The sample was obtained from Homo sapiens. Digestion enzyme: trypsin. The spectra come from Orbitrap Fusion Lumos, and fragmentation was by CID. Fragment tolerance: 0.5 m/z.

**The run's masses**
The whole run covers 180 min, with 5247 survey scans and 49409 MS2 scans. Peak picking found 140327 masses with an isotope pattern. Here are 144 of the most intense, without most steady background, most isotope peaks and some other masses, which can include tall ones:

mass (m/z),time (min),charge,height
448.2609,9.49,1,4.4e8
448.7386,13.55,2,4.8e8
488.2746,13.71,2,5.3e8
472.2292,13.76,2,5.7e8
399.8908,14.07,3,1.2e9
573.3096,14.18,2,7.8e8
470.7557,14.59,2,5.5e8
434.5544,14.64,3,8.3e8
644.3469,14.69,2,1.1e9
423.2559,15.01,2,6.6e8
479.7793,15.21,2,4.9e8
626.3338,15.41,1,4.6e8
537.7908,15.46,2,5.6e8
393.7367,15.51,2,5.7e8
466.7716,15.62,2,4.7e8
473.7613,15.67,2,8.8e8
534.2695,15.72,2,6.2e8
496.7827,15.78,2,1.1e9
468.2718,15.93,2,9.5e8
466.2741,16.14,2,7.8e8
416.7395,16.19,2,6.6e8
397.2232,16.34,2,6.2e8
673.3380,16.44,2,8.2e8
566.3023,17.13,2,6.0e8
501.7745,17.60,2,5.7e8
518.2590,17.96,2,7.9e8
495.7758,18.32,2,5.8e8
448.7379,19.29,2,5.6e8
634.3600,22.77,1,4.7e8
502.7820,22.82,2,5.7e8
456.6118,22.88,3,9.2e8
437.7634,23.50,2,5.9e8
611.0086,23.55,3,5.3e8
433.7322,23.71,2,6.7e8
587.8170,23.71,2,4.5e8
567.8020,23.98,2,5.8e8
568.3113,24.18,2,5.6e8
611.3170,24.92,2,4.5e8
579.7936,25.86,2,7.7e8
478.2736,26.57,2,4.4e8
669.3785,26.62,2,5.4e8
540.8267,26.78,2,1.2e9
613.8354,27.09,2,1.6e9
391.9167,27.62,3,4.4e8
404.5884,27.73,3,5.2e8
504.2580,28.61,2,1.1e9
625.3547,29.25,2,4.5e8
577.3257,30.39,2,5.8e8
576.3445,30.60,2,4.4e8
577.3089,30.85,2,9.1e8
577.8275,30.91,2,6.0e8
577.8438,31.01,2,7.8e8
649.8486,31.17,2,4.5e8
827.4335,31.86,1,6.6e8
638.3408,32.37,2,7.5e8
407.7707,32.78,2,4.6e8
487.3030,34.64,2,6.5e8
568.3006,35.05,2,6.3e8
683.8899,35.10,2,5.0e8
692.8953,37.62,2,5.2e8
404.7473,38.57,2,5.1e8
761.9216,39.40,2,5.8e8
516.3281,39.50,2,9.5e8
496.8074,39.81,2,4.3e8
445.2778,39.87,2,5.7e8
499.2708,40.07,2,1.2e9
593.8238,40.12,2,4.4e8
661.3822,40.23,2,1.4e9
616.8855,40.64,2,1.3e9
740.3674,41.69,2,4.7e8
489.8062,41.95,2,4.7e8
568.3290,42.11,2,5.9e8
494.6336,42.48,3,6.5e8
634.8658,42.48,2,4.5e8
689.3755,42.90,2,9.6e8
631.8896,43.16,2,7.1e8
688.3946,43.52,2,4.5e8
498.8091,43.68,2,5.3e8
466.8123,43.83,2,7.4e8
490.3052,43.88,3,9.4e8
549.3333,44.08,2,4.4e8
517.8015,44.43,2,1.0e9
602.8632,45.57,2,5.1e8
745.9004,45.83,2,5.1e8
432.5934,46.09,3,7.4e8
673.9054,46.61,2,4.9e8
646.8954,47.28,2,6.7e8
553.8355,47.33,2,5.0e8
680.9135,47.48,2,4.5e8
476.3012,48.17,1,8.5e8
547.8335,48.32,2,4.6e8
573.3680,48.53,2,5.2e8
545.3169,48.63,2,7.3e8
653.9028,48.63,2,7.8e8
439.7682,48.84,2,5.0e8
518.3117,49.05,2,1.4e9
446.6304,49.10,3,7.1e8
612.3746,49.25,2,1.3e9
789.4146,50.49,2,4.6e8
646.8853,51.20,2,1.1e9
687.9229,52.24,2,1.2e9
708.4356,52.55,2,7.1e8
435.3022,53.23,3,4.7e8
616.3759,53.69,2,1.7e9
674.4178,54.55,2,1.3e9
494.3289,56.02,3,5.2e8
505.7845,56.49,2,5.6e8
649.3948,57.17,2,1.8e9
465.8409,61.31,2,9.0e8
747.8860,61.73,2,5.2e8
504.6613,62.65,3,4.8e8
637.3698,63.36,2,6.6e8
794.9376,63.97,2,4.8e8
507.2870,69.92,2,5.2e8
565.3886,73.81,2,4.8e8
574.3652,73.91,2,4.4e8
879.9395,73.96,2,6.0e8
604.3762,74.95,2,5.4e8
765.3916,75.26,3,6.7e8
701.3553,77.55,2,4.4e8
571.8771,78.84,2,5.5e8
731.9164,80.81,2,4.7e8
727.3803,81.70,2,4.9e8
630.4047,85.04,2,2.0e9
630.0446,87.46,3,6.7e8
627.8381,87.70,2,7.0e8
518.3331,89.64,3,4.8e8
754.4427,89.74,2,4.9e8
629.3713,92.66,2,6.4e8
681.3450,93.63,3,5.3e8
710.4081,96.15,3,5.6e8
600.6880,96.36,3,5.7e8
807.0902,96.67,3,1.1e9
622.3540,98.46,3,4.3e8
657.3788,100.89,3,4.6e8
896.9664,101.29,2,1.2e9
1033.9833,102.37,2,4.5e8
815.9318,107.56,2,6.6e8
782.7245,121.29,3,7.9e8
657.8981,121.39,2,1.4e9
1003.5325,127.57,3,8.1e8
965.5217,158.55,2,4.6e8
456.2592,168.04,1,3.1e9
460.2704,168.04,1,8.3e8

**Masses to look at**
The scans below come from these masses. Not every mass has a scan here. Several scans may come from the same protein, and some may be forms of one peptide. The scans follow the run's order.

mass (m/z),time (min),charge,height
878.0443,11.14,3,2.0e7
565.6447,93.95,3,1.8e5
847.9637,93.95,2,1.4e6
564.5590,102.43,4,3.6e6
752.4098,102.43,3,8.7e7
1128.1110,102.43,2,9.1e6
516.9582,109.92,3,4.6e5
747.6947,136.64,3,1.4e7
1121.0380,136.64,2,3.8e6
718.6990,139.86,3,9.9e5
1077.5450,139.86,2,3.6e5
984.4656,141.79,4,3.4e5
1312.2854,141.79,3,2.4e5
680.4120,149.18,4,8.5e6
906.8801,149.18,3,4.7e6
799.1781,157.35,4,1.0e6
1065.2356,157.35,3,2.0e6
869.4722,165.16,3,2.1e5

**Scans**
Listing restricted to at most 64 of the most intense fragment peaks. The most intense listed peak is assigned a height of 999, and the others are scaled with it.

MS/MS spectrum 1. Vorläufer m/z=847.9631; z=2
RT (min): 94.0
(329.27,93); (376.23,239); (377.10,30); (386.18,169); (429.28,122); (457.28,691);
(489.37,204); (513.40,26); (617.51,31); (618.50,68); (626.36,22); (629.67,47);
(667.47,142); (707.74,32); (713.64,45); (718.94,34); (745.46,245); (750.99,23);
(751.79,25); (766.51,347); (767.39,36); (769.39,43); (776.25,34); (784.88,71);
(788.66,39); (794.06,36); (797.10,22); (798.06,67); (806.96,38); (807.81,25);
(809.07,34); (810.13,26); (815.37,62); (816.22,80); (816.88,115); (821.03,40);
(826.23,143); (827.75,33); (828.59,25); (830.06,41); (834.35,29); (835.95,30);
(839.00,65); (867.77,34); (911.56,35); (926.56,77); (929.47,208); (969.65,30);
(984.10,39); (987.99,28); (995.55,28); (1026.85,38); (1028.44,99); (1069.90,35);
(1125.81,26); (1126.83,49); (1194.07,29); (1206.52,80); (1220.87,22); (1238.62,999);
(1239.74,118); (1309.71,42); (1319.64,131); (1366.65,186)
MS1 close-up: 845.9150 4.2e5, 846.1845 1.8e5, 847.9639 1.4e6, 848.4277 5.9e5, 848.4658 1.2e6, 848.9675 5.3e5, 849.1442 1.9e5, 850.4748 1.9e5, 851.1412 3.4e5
Top candidate: [TMT6plex]-VGAPLVC[Carbamidomethyl]C[Trioxidation]EIK[TMT6plex], probability 90%
Fragment ions: b1 (329.27); y1 (376.23); y1 iso1 (377.10); b2 (386.18); a3 (429.28); b3 (457.28); y2 (489.37); y3 (618.50); b5 (667.47); b6 (766.51); b6 iso1 (767.39); y4 (769.39); precursor-H2O²⁺ (839.00); b7 (926.56); y5 (929.47); y6 (1028.44); b9 (1206.52); y8 (1238.62); y8 iso1 (1239.74); y9 (1309.71); b10 (1319.64); y10 (1366.65)

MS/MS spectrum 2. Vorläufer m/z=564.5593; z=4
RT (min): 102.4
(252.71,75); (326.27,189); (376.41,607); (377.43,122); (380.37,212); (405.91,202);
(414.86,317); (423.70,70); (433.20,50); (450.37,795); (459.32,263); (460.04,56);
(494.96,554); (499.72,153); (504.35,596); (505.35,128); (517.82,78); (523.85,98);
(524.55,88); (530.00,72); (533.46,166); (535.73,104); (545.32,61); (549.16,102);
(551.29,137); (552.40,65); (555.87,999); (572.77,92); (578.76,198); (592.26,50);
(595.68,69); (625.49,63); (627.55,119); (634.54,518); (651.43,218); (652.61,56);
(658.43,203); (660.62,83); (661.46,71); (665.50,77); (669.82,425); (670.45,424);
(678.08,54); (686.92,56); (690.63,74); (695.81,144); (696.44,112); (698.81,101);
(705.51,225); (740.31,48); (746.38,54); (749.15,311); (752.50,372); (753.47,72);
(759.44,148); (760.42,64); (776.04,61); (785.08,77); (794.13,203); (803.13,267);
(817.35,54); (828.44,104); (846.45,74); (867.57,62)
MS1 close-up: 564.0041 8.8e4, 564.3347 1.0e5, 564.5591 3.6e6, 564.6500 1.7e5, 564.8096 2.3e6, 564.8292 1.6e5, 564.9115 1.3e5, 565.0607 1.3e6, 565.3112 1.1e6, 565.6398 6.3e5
Top candidate: [TMT6plex]-SIDITSAADSEAITFQK[TMT6plex], probability 99%
Fragment ions: y2²⁺ (252.71); y3²⁺ (326.27); y1 (376.41); y1 iso1 (377.43); b8²⁺ (494.96); y2 (504.35); y2 iso1 (505.35); y7²⁺ (533.46); b3 (545.32); y9²⁺ (634.54); y3 (651.43); y3 iso1 (652.61); b4 (658.43); b11²⁺ (660.62); y10²⁺ (669.82); b12-H2O²⁺ (686.92); b12²⁺ (695.81); y11²⁺ (705.51); y12²⁺ (749.15); y4 (752.50); y4 iso1 (753.47); b5 (759.44); b5 iso1 (760.42); b14-H2O²⁺ (794.13); b14²⁺ (803.13); b6-H2O (828.44); b6 (846.45)

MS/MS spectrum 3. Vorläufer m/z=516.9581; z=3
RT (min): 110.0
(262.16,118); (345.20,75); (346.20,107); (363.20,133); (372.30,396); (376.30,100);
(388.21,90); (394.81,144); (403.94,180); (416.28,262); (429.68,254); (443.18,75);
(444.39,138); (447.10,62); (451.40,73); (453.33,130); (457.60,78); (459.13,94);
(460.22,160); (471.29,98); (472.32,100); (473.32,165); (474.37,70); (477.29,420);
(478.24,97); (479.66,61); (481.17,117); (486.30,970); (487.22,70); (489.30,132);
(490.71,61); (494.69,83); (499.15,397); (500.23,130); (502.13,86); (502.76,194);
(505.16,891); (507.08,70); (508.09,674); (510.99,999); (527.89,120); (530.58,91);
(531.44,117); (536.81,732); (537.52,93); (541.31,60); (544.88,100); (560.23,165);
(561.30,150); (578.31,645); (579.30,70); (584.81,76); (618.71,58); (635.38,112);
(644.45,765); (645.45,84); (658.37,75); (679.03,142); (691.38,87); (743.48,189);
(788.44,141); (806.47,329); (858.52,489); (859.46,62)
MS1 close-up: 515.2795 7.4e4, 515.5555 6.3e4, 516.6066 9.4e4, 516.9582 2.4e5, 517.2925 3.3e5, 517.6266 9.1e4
Top candidate: [TMT6plex]-MGLLVDLTNTSR, probability 99%
Fragment ions: y2 (262.16); y3-H2O (345.20); y6²⁺ or y3-NH3 (346.20); y3 (363.20); y7²⁺ (403.94); b6²⁺ (429.68); y8²⁺ (453.33); y4-NH3 (460.22); y4 (477.29); y4 iso1 (478.24); b7²⁺ (486.30); precursor-H2O³⁺ (510.99); b8-H2O²⁺ (527.89); b3 (531.44); b8²⁺ (536.81); y5 (578.31); y5 iso1 (579.30); b10-H2O²⁺ (635.38); b4 or b10²⁺ (644.45); b11-H2O²⁺ (679.03); y6 (691.38); b5 (743.48); y7 (806.47); b6 (858.52); b6 iso1 (859.46)

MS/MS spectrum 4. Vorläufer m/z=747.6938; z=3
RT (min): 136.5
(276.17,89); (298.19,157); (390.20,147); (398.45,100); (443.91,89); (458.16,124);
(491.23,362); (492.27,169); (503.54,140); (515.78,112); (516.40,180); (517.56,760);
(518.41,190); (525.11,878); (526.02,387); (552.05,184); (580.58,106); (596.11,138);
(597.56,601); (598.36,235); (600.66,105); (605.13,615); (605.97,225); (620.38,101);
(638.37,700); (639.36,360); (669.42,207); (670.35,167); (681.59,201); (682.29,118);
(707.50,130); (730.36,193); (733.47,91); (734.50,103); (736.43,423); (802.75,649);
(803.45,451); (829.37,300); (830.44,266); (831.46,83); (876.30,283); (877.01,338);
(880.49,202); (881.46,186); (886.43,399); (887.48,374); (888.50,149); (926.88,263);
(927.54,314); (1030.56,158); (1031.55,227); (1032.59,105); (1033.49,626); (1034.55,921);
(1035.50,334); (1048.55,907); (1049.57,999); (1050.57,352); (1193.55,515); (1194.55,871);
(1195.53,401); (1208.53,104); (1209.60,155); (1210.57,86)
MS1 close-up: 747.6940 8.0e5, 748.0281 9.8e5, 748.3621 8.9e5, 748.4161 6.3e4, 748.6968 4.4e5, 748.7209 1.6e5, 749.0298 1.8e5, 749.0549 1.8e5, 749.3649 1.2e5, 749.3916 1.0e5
Top candidate: [TMT6plex]-YYLC[Carbamidomethyl]GFC[Carbamidomethyl]PAELFTNTR, probability 99%
Fragment ions: y2 (276.17); y3 (390.20); b5²⁺ (443.91); y4 (491.23); y9-H2O²⁺ (515.78); y9²⁺ (525.11); y10²⁺ (605.13); y5-H2O (620.38); y5 (638.37); y5 iso1 (639.36); b3 (669.42); b9²⁺ (681.59); y6-H2O (733.47); b11²⁺ (802.75); b4 (829.37); y7 (880.49); b5 (886.43); y9-H2O (1030.56); y9-NH3 (1031.55); y9-NH3 iso1 (1032.59); b6 (1033.49); y9 (1048.55); b7 (1193.55); y10 (1208.53)

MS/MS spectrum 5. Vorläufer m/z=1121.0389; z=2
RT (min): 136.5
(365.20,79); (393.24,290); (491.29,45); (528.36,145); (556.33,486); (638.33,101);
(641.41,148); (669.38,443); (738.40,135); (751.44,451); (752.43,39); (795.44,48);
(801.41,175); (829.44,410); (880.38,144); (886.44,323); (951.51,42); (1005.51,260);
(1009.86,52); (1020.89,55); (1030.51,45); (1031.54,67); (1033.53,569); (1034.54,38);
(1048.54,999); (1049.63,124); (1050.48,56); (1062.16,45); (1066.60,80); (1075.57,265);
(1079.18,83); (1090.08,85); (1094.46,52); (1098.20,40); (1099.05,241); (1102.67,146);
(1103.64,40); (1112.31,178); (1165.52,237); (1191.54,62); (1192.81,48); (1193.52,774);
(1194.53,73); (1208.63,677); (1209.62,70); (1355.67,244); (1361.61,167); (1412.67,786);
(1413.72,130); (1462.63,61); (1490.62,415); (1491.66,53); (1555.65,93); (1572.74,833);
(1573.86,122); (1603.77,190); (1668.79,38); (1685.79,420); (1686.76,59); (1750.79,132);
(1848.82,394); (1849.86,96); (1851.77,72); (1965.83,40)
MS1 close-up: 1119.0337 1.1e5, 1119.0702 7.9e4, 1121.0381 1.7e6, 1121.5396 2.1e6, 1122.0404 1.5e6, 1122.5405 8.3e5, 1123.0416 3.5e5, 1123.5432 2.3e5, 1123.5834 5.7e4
The same neutral mass as scan 4, in a different charge state and at about the same time. The peaks in common include that scan's b5, b6, b7, y4, y5, y7, y9 and y10.
Top candidate: [TMT6plex]-YYLC[Carbamidomethyl]GFC[Carbamidomethyl]PAELFTNTR, probability 99%
Fragment ions: a1 (365.20); b1 (393.24); y4 (491.29); a2 (528.36); b2 (556.33); y5 (638.33); a3 (641.41); b3 (669.38); y6 (751.44); y6 iso1 (752.43); a4 (801.41); b4 (829.44); y7 (880.38); b5 (886.44); y8 (951.51); a6 (1005.51); y9-H2O (1030.51); y9-NH3 (1031.54); b6 (1033.53); b6 iso1 (1034.54); y9 (1048.54); y9 iso1 (1049.63); precursor-H2O²⁺ (1112.31); a7 (1165.52); y10-NH3 (1191.54); b7 (1193.52); b7 iso1 (1194.53); y10 (1208.63); y10 iso1 (1209.62); y11 (1355.67); b9 (1361.61); y12 (1412.67); y12 iso1 (1413.72); a10 (1462.63); b10 (1490.62); b10 iso1 (1491.66); y13-NH3 (1555.65); y13 (1572.74); y13 iso1 (1573.86); b11 (1603.77); y14-NH3 (1668.79); y14 (1685.79); y14 iso1 (1686.76); b12 (1750.79); y15 (1848.82); y15 iso1 (1849.86); b13 (1851.77); b14 (1965.83)

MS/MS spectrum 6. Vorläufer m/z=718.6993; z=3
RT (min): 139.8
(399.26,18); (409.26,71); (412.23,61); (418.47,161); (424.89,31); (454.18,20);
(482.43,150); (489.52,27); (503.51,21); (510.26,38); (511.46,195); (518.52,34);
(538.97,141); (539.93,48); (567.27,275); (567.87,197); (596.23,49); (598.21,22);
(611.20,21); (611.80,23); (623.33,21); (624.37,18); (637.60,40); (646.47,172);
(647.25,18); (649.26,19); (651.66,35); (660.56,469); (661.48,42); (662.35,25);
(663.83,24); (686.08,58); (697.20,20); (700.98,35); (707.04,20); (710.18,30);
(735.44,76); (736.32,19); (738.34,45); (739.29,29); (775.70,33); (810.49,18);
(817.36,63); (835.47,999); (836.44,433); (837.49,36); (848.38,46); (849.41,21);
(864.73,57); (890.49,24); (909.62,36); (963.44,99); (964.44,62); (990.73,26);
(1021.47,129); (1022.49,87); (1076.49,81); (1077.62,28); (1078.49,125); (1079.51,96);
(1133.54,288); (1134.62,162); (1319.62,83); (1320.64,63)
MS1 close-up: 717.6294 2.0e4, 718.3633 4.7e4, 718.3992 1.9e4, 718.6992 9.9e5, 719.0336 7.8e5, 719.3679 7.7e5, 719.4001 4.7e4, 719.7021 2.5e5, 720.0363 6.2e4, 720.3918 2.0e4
Top candidate: [TMT6plex]-S[Phospho]IPQLDLGWPDTIAYR, probability 99%
Fragment ions: y3 (409.26); b2-H3PO4 (412.23); y7²⁺ (418.47); b6²⁺ (482.43); b2 (510.26); y8²⁺ (511.46); b8-H3PO4²⁺ (518.52); b8²⁺ (567.27); y10²⁺ (596.23); y5 (623.33); b9²⁺ (660.56); b4 (735.44); b4 iso1 (736.32); y6 (738.34); y7 (835.47); y7 iso1 (836.44); b5 (848.38); b5 iso1 (849.41); b6 (963.44); b6 iso1 (964.44); y8 (1021.47); y8 iso1 (1022.49); b7 (1076.49); b7 iso1 (1077.62); y9 (1078.49); y9 iso1 (1079.51); b8 (1133.54); b8 iso1 (1134.62); b9 (1319.62); b9 iso1 (1320.64)

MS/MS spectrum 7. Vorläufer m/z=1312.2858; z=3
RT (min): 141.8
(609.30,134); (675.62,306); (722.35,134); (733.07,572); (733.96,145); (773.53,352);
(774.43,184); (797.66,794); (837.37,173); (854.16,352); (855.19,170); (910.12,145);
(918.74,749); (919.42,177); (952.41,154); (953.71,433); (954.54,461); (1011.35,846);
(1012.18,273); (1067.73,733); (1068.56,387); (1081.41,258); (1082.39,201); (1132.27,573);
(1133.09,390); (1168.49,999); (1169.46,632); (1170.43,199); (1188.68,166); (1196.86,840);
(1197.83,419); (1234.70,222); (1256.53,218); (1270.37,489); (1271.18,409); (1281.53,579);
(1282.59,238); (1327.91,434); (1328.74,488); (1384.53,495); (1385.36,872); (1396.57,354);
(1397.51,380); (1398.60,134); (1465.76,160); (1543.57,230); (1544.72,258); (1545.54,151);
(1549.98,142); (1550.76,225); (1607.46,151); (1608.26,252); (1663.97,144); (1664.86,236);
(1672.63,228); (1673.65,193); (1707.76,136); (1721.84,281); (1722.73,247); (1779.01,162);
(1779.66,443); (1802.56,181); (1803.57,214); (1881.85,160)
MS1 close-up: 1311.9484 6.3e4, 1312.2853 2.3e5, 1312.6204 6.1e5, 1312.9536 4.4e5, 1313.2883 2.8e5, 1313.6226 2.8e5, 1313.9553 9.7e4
Top candidate: [TMT6plex]-K[TMT6plex]ADYQAVDDEIEANLEEFDISEDDIDDGFR, probability 99%
Fragment ions: y5 (609.30); b8²⁺ (675.62); y6 (722.35); b9²⁺ (733.07); b3 (773.53); b3 iso1 (774.43); b10²⁺ (797.66); y7 (837.37); b11²⁺ (854.16); b12²⁺ (918.74); b4-NH3 (919.42); y8 (952.41); b14²⁺ (1011.35); b15²⁺ (1067.73); y9 (1081.41); y9 iso1 (1082.39); b16²⁺ (1132.27); y10 (1168.49); y10 iso1 (1169.46); b17²⁺ (1196.86); b7 (1234.70); b18²⁺ (1270.37); y11 (1281.53); y11 iso1 (1282.59); b19²⁺ (1327.91); b20²⁺ (1384.53); y12 (1396.57); y12 iso1 (1397.51); y13 (1543.57); y13 iso1 (1544.72); b23²⁺ (1549.98); b24²⁺ (1607.46); b25²⁺ (1663.97); y14 (1672.63); y14 iso1 (1673.65); b27²⁺ (1779.01)

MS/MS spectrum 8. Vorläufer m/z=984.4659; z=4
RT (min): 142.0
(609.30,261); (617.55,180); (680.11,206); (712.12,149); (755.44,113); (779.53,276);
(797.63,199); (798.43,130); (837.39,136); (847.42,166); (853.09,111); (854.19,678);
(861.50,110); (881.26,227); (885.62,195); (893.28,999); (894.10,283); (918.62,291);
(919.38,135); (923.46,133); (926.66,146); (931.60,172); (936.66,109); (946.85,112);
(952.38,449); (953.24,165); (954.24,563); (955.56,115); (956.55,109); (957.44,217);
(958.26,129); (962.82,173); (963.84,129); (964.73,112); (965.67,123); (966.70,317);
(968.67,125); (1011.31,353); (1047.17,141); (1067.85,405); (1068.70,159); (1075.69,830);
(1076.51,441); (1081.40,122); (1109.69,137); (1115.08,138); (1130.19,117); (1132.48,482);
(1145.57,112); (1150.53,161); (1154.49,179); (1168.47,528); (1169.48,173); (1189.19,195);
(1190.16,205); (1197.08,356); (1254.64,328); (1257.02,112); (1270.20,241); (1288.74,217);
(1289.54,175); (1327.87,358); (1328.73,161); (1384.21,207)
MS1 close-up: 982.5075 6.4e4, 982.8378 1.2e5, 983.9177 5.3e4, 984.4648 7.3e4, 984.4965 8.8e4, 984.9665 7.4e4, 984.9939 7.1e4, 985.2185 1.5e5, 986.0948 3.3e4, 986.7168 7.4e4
The same neutral mass as scan 7, in a different charge state and at about the same time. Recurring here: scan 7's b18²⁺, b19²⁺, b20²⁺, y5, y7, y8, y9 and y10.
Top candidate: [TMT6plex]-K[TMT6plex]ADYQAVDDEIEANLEEFDISEDDIDDGFR, probability 99%
Fragment ions: y5 (609.30); b3-H2O (755.44); b10²⁺ (797.63); y7 (837.39); b11²⁺ (854.19); b12²⁺ or b4-H2O (918.62); b4 (936.66); y8 (952.38); y8 iso1 (953.24); b13²⁺ (954.24); b14²⁺ (1011.31); b15²⁺ (1067.85); y9 (1081.40); y19²⁺ (1115.08); b16²⁺ (1132.48); y10 (1168.47); y10 iso1 (1169.48); b17²⁺ (1197.08); b18²⁺ (1270.20); b19²⁺ (1327.87); b20²⁺ (1384.21)

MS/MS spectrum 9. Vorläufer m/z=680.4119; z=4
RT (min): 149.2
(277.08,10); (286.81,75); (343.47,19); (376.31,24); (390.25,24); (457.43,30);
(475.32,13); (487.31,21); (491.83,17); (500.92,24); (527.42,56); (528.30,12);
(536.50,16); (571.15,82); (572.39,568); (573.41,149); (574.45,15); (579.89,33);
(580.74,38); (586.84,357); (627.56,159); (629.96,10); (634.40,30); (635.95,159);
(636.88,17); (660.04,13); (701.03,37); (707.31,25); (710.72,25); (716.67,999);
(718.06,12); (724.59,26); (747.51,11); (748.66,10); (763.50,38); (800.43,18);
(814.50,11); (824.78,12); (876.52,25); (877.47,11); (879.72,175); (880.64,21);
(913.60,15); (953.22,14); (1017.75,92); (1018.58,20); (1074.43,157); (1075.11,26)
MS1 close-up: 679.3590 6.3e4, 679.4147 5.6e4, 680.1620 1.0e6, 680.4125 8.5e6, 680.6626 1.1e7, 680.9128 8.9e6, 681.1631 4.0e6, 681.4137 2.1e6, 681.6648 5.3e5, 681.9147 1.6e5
Top candidate: [TMT6plex]-VLSEAAISASLEK[TMT6plex]FEIPVK[TMT6plex], probability 99%
Fragment ions: y3²⁺ (286.81); y1 (376.31); b9-H2O²⁺ (527.42); b10-H2O²⁺ (571.15); y3 (572.39); y3 iso1 (573.41); b10²⁺ (579.89); b11-H2O²⁺ (627.56); b12²⁺ (701.03); y8²⁺ (724.59); b13²⁺ (879.72); b15²⁺ (1017.75); b16²⁺ (1074.43)

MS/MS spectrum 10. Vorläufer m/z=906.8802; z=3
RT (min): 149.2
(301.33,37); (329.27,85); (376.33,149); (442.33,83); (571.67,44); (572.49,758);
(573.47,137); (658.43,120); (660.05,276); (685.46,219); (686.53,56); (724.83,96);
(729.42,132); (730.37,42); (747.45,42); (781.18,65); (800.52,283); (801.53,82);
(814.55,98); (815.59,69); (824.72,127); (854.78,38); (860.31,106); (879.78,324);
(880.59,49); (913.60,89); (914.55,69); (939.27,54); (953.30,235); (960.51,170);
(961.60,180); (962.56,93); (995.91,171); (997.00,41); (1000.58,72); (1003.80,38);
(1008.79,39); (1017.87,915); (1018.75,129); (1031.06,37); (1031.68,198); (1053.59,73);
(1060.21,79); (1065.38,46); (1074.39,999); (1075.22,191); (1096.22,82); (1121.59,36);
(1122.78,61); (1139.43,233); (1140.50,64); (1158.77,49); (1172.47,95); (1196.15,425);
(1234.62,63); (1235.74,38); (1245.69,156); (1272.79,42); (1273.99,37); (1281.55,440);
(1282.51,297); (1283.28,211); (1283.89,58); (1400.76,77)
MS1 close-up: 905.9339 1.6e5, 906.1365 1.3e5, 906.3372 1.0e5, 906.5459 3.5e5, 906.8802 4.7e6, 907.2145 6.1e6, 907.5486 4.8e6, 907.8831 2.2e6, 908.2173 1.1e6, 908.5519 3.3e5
Same neutral mass as scan 9, at another charge and at about the same time. Shared peaks include that scan's b13²⁺, b15²⁺, b16²⁺, y1 and y3.
Top candidate: [TMT6plex]-VLSEAAISASLEK[TMT6plex]FEIPVK[TMT6plex], probability 99%
Fragment ions: a1 (301.33); b1 (329.27); y1 (376.33); b2 (442.33); y3 (572.49); y3 iso1 (573.47); b4 (658.43); y7²⁺ (660.05); y4 (685.46); y4 iso1 (686.53); b5 (729.42); b5 iso1 (730.37); y9²⁺ (781.18); b6 (800.52); b6 iso1 (801.53); y5 (814.55); y10²⁺ (824.72); y11²⁺ (860.31); b13²⁺ (879.78); b7 (913.60); b14²⁺ (953.30); y13²⁺ (960.51); y6 (961.60); y6 iso1 (962.56); y14²⁺ (995.91); b8 (1000.58); b15-H2O²⁺ (1008.79); b15²⁺ (1017.87); y15²⁺ (1031.06); b9-H2O (1053.59); b16²⁺ (1074.39); b17²⁺ (1122.78); y17²⁺ (1139.43); b10 (1158.77); b18²⁺ (1172.47); y18²⁺ (1196.15); b12 (1400.76)

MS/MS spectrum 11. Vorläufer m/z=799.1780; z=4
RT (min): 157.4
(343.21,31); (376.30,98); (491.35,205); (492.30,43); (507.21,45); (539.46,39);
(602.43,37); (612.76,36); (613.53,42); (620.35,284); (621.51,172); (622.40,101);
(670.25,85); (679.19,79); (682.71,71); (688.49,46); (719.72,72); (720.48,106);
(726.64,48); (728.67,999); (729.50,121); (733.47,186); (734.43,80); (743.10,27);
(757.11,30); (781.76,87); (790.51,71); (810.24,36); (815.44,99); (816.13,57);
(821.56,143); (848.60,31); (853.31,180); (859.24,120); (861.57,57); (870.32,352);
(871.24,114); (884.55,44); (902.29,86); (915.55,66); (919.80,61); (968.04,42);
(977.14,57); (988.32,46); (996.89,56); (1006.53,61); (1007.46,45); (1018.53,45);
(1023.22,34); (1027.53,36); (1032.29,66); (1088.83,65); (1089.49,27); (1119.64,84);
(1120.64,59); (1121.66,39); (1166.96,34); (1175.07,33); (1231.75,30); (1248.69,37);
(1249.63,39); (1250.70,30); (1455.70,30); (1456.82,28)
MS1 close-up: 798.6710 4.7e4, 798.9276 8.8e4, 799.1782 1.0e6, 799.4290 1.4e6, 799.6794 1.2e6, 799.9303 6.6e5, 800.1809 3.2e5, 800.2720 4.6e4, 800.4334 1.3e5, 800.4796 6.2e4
Top candidate: [TMT6plex]-IPVTDEEQTNVPYIYAIGDILEDK[TMT6plex], probability 99%
Fragment ions: b1 (343.21); y1 (376.30); y2 (491.35); y2 iso1 (492.30); b3 (539.46); y3 (620.35); b11²⁺ (728.67); y4 (733.47); y4 iso1 (734.43); y12²⁺ (821.56); y13²⁺ (870.32); b6 (884.55); y14²⁺ (919.80); b16²⁺ (1032.29); b17²⁺ (1088.83); b11 (1455.70); b11 iso1 (1456.82)

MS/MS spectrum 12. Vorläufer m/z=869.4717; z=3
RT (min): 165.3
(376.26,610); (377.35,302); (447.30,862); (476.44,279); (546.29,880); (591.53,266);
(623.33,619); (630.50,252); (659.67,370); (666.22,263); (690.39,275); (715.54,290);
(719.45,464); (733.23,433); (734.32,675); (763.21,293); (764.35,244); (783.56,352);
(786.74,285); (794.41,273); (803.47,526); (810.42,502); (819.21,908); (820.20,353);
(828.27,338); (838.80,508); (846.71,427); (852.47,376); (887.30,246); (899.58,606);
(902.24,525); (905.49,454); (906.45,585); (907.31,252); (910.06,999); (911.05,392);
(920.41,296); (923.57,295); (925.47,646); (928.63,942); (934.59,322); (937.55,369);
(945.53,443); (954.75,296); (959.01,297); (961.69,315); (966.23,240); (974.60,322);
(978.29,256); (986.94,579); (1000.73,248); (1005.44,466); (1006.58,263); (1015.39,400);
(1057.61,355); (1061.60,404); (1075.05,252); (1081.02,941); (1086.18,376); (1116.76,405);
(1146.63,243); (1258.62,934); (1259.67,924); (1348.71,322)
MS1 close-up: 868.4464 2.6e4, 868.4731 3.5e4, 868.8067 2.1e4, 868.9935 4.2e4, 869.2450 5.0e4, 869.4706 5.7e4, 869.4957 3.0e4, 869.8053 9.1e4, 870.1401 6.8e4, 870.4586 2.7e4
Top candidate: not identified

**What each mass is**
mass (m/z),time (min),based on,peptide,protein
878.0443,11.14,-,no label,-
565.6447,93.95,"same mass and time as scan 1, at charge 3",[TMT6plex]-VGAPLVC[Carbamidomethyl]C[Trioxidation]EIK[TMT6plex],ACSL3
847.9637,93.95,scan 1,[TMT6plex]-VGAPLVC[Carbamidomethyl]C[Trioxidation]EIK[TMT6plex],ACSL3
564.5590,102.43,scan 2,[TMT6plex]-SIDITSAADSEAITFQK[TMT6plex],CAPN2
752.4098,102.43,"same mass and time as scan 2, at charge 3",[TMT6plex]-SIDITSAADSEAITFQK[TMT6plex],CAPN2
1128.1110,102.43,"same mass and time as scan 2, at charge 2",[TMT6plex]-SIDITSAADSEAITFQK[TMT6plex],CAPN2
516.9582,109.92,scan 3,[TMT6plex]-MGLLVDLTNTSR,RNGTT
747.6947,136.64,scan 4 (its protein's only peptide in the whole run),[TMT6plex]-YYLC[Carbamidomethyl]GFC[Carbamidomethyl]PAELFTNTR,LUC7L3 (rests on one peptide)
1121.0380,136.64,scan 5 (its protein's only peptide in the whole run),[TMT6plex]-YYLC[Carbamidomethyl]GFC[Carbamidomethyl]PAELFTNTR,LUC7L3 (rests on one peptide)
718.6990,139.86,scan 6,[TMT6plex]-S[Phospho]IPQLDLGWPDTIAYR,FAM83G
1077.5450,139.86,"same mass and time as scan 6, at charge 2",[TMT6plex]-S[Phospho]IPQLDLGWPDTIAYR,FAM83G
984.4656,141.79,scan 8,[TMT6plex]-K[TMT6plex]ADYQAVDDEIEANLEEFDISEDDIDDGFR,CAPN2
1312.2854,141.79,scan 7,[TMT6plex]-K[TMT6plex]ADYQAVDDEIEANLEEFDISEDDIDDGFR,CAPN2
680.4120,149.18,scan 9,[TMT6plex]-VLSEAAISASLEK[TMT6plex]FEIPVK[TMT6plex],ACSL3
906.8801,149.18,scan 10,[TMT6plex]-VLSEAAISASLEK[TMT6plex]FEIPVK[TMT6plex],ACSL3
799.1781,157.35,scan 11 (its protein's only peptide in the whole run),[TMT6plex]-IPVTDEEQTNVPYIYAIGDILEDK[TMT6plex],TXNRD1 (rests on one peptide)
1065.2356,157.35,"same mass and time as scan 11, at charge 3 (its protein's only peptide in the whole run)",[TMT6plex]-IPVTDEEQTNVPYIYAIGDILEDK[TMT6plex],TXNRD1 (rests on one peptide)
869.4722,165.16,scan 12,no label,-

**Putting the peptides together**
- Scans 1, 9 and 10: 2 peptides of Fatty acid CoA ligase Acsl3 (ACSL3, O95573). These scans cover residues 497-507 and 661-679 of its 720 residues.
- Scans 2, 7 and 8: 2 peptides of Calpain-2 catalytic subunit (CAPN2, P17655). These scans cover residues 241-257 and 506-535 of its 700 residues.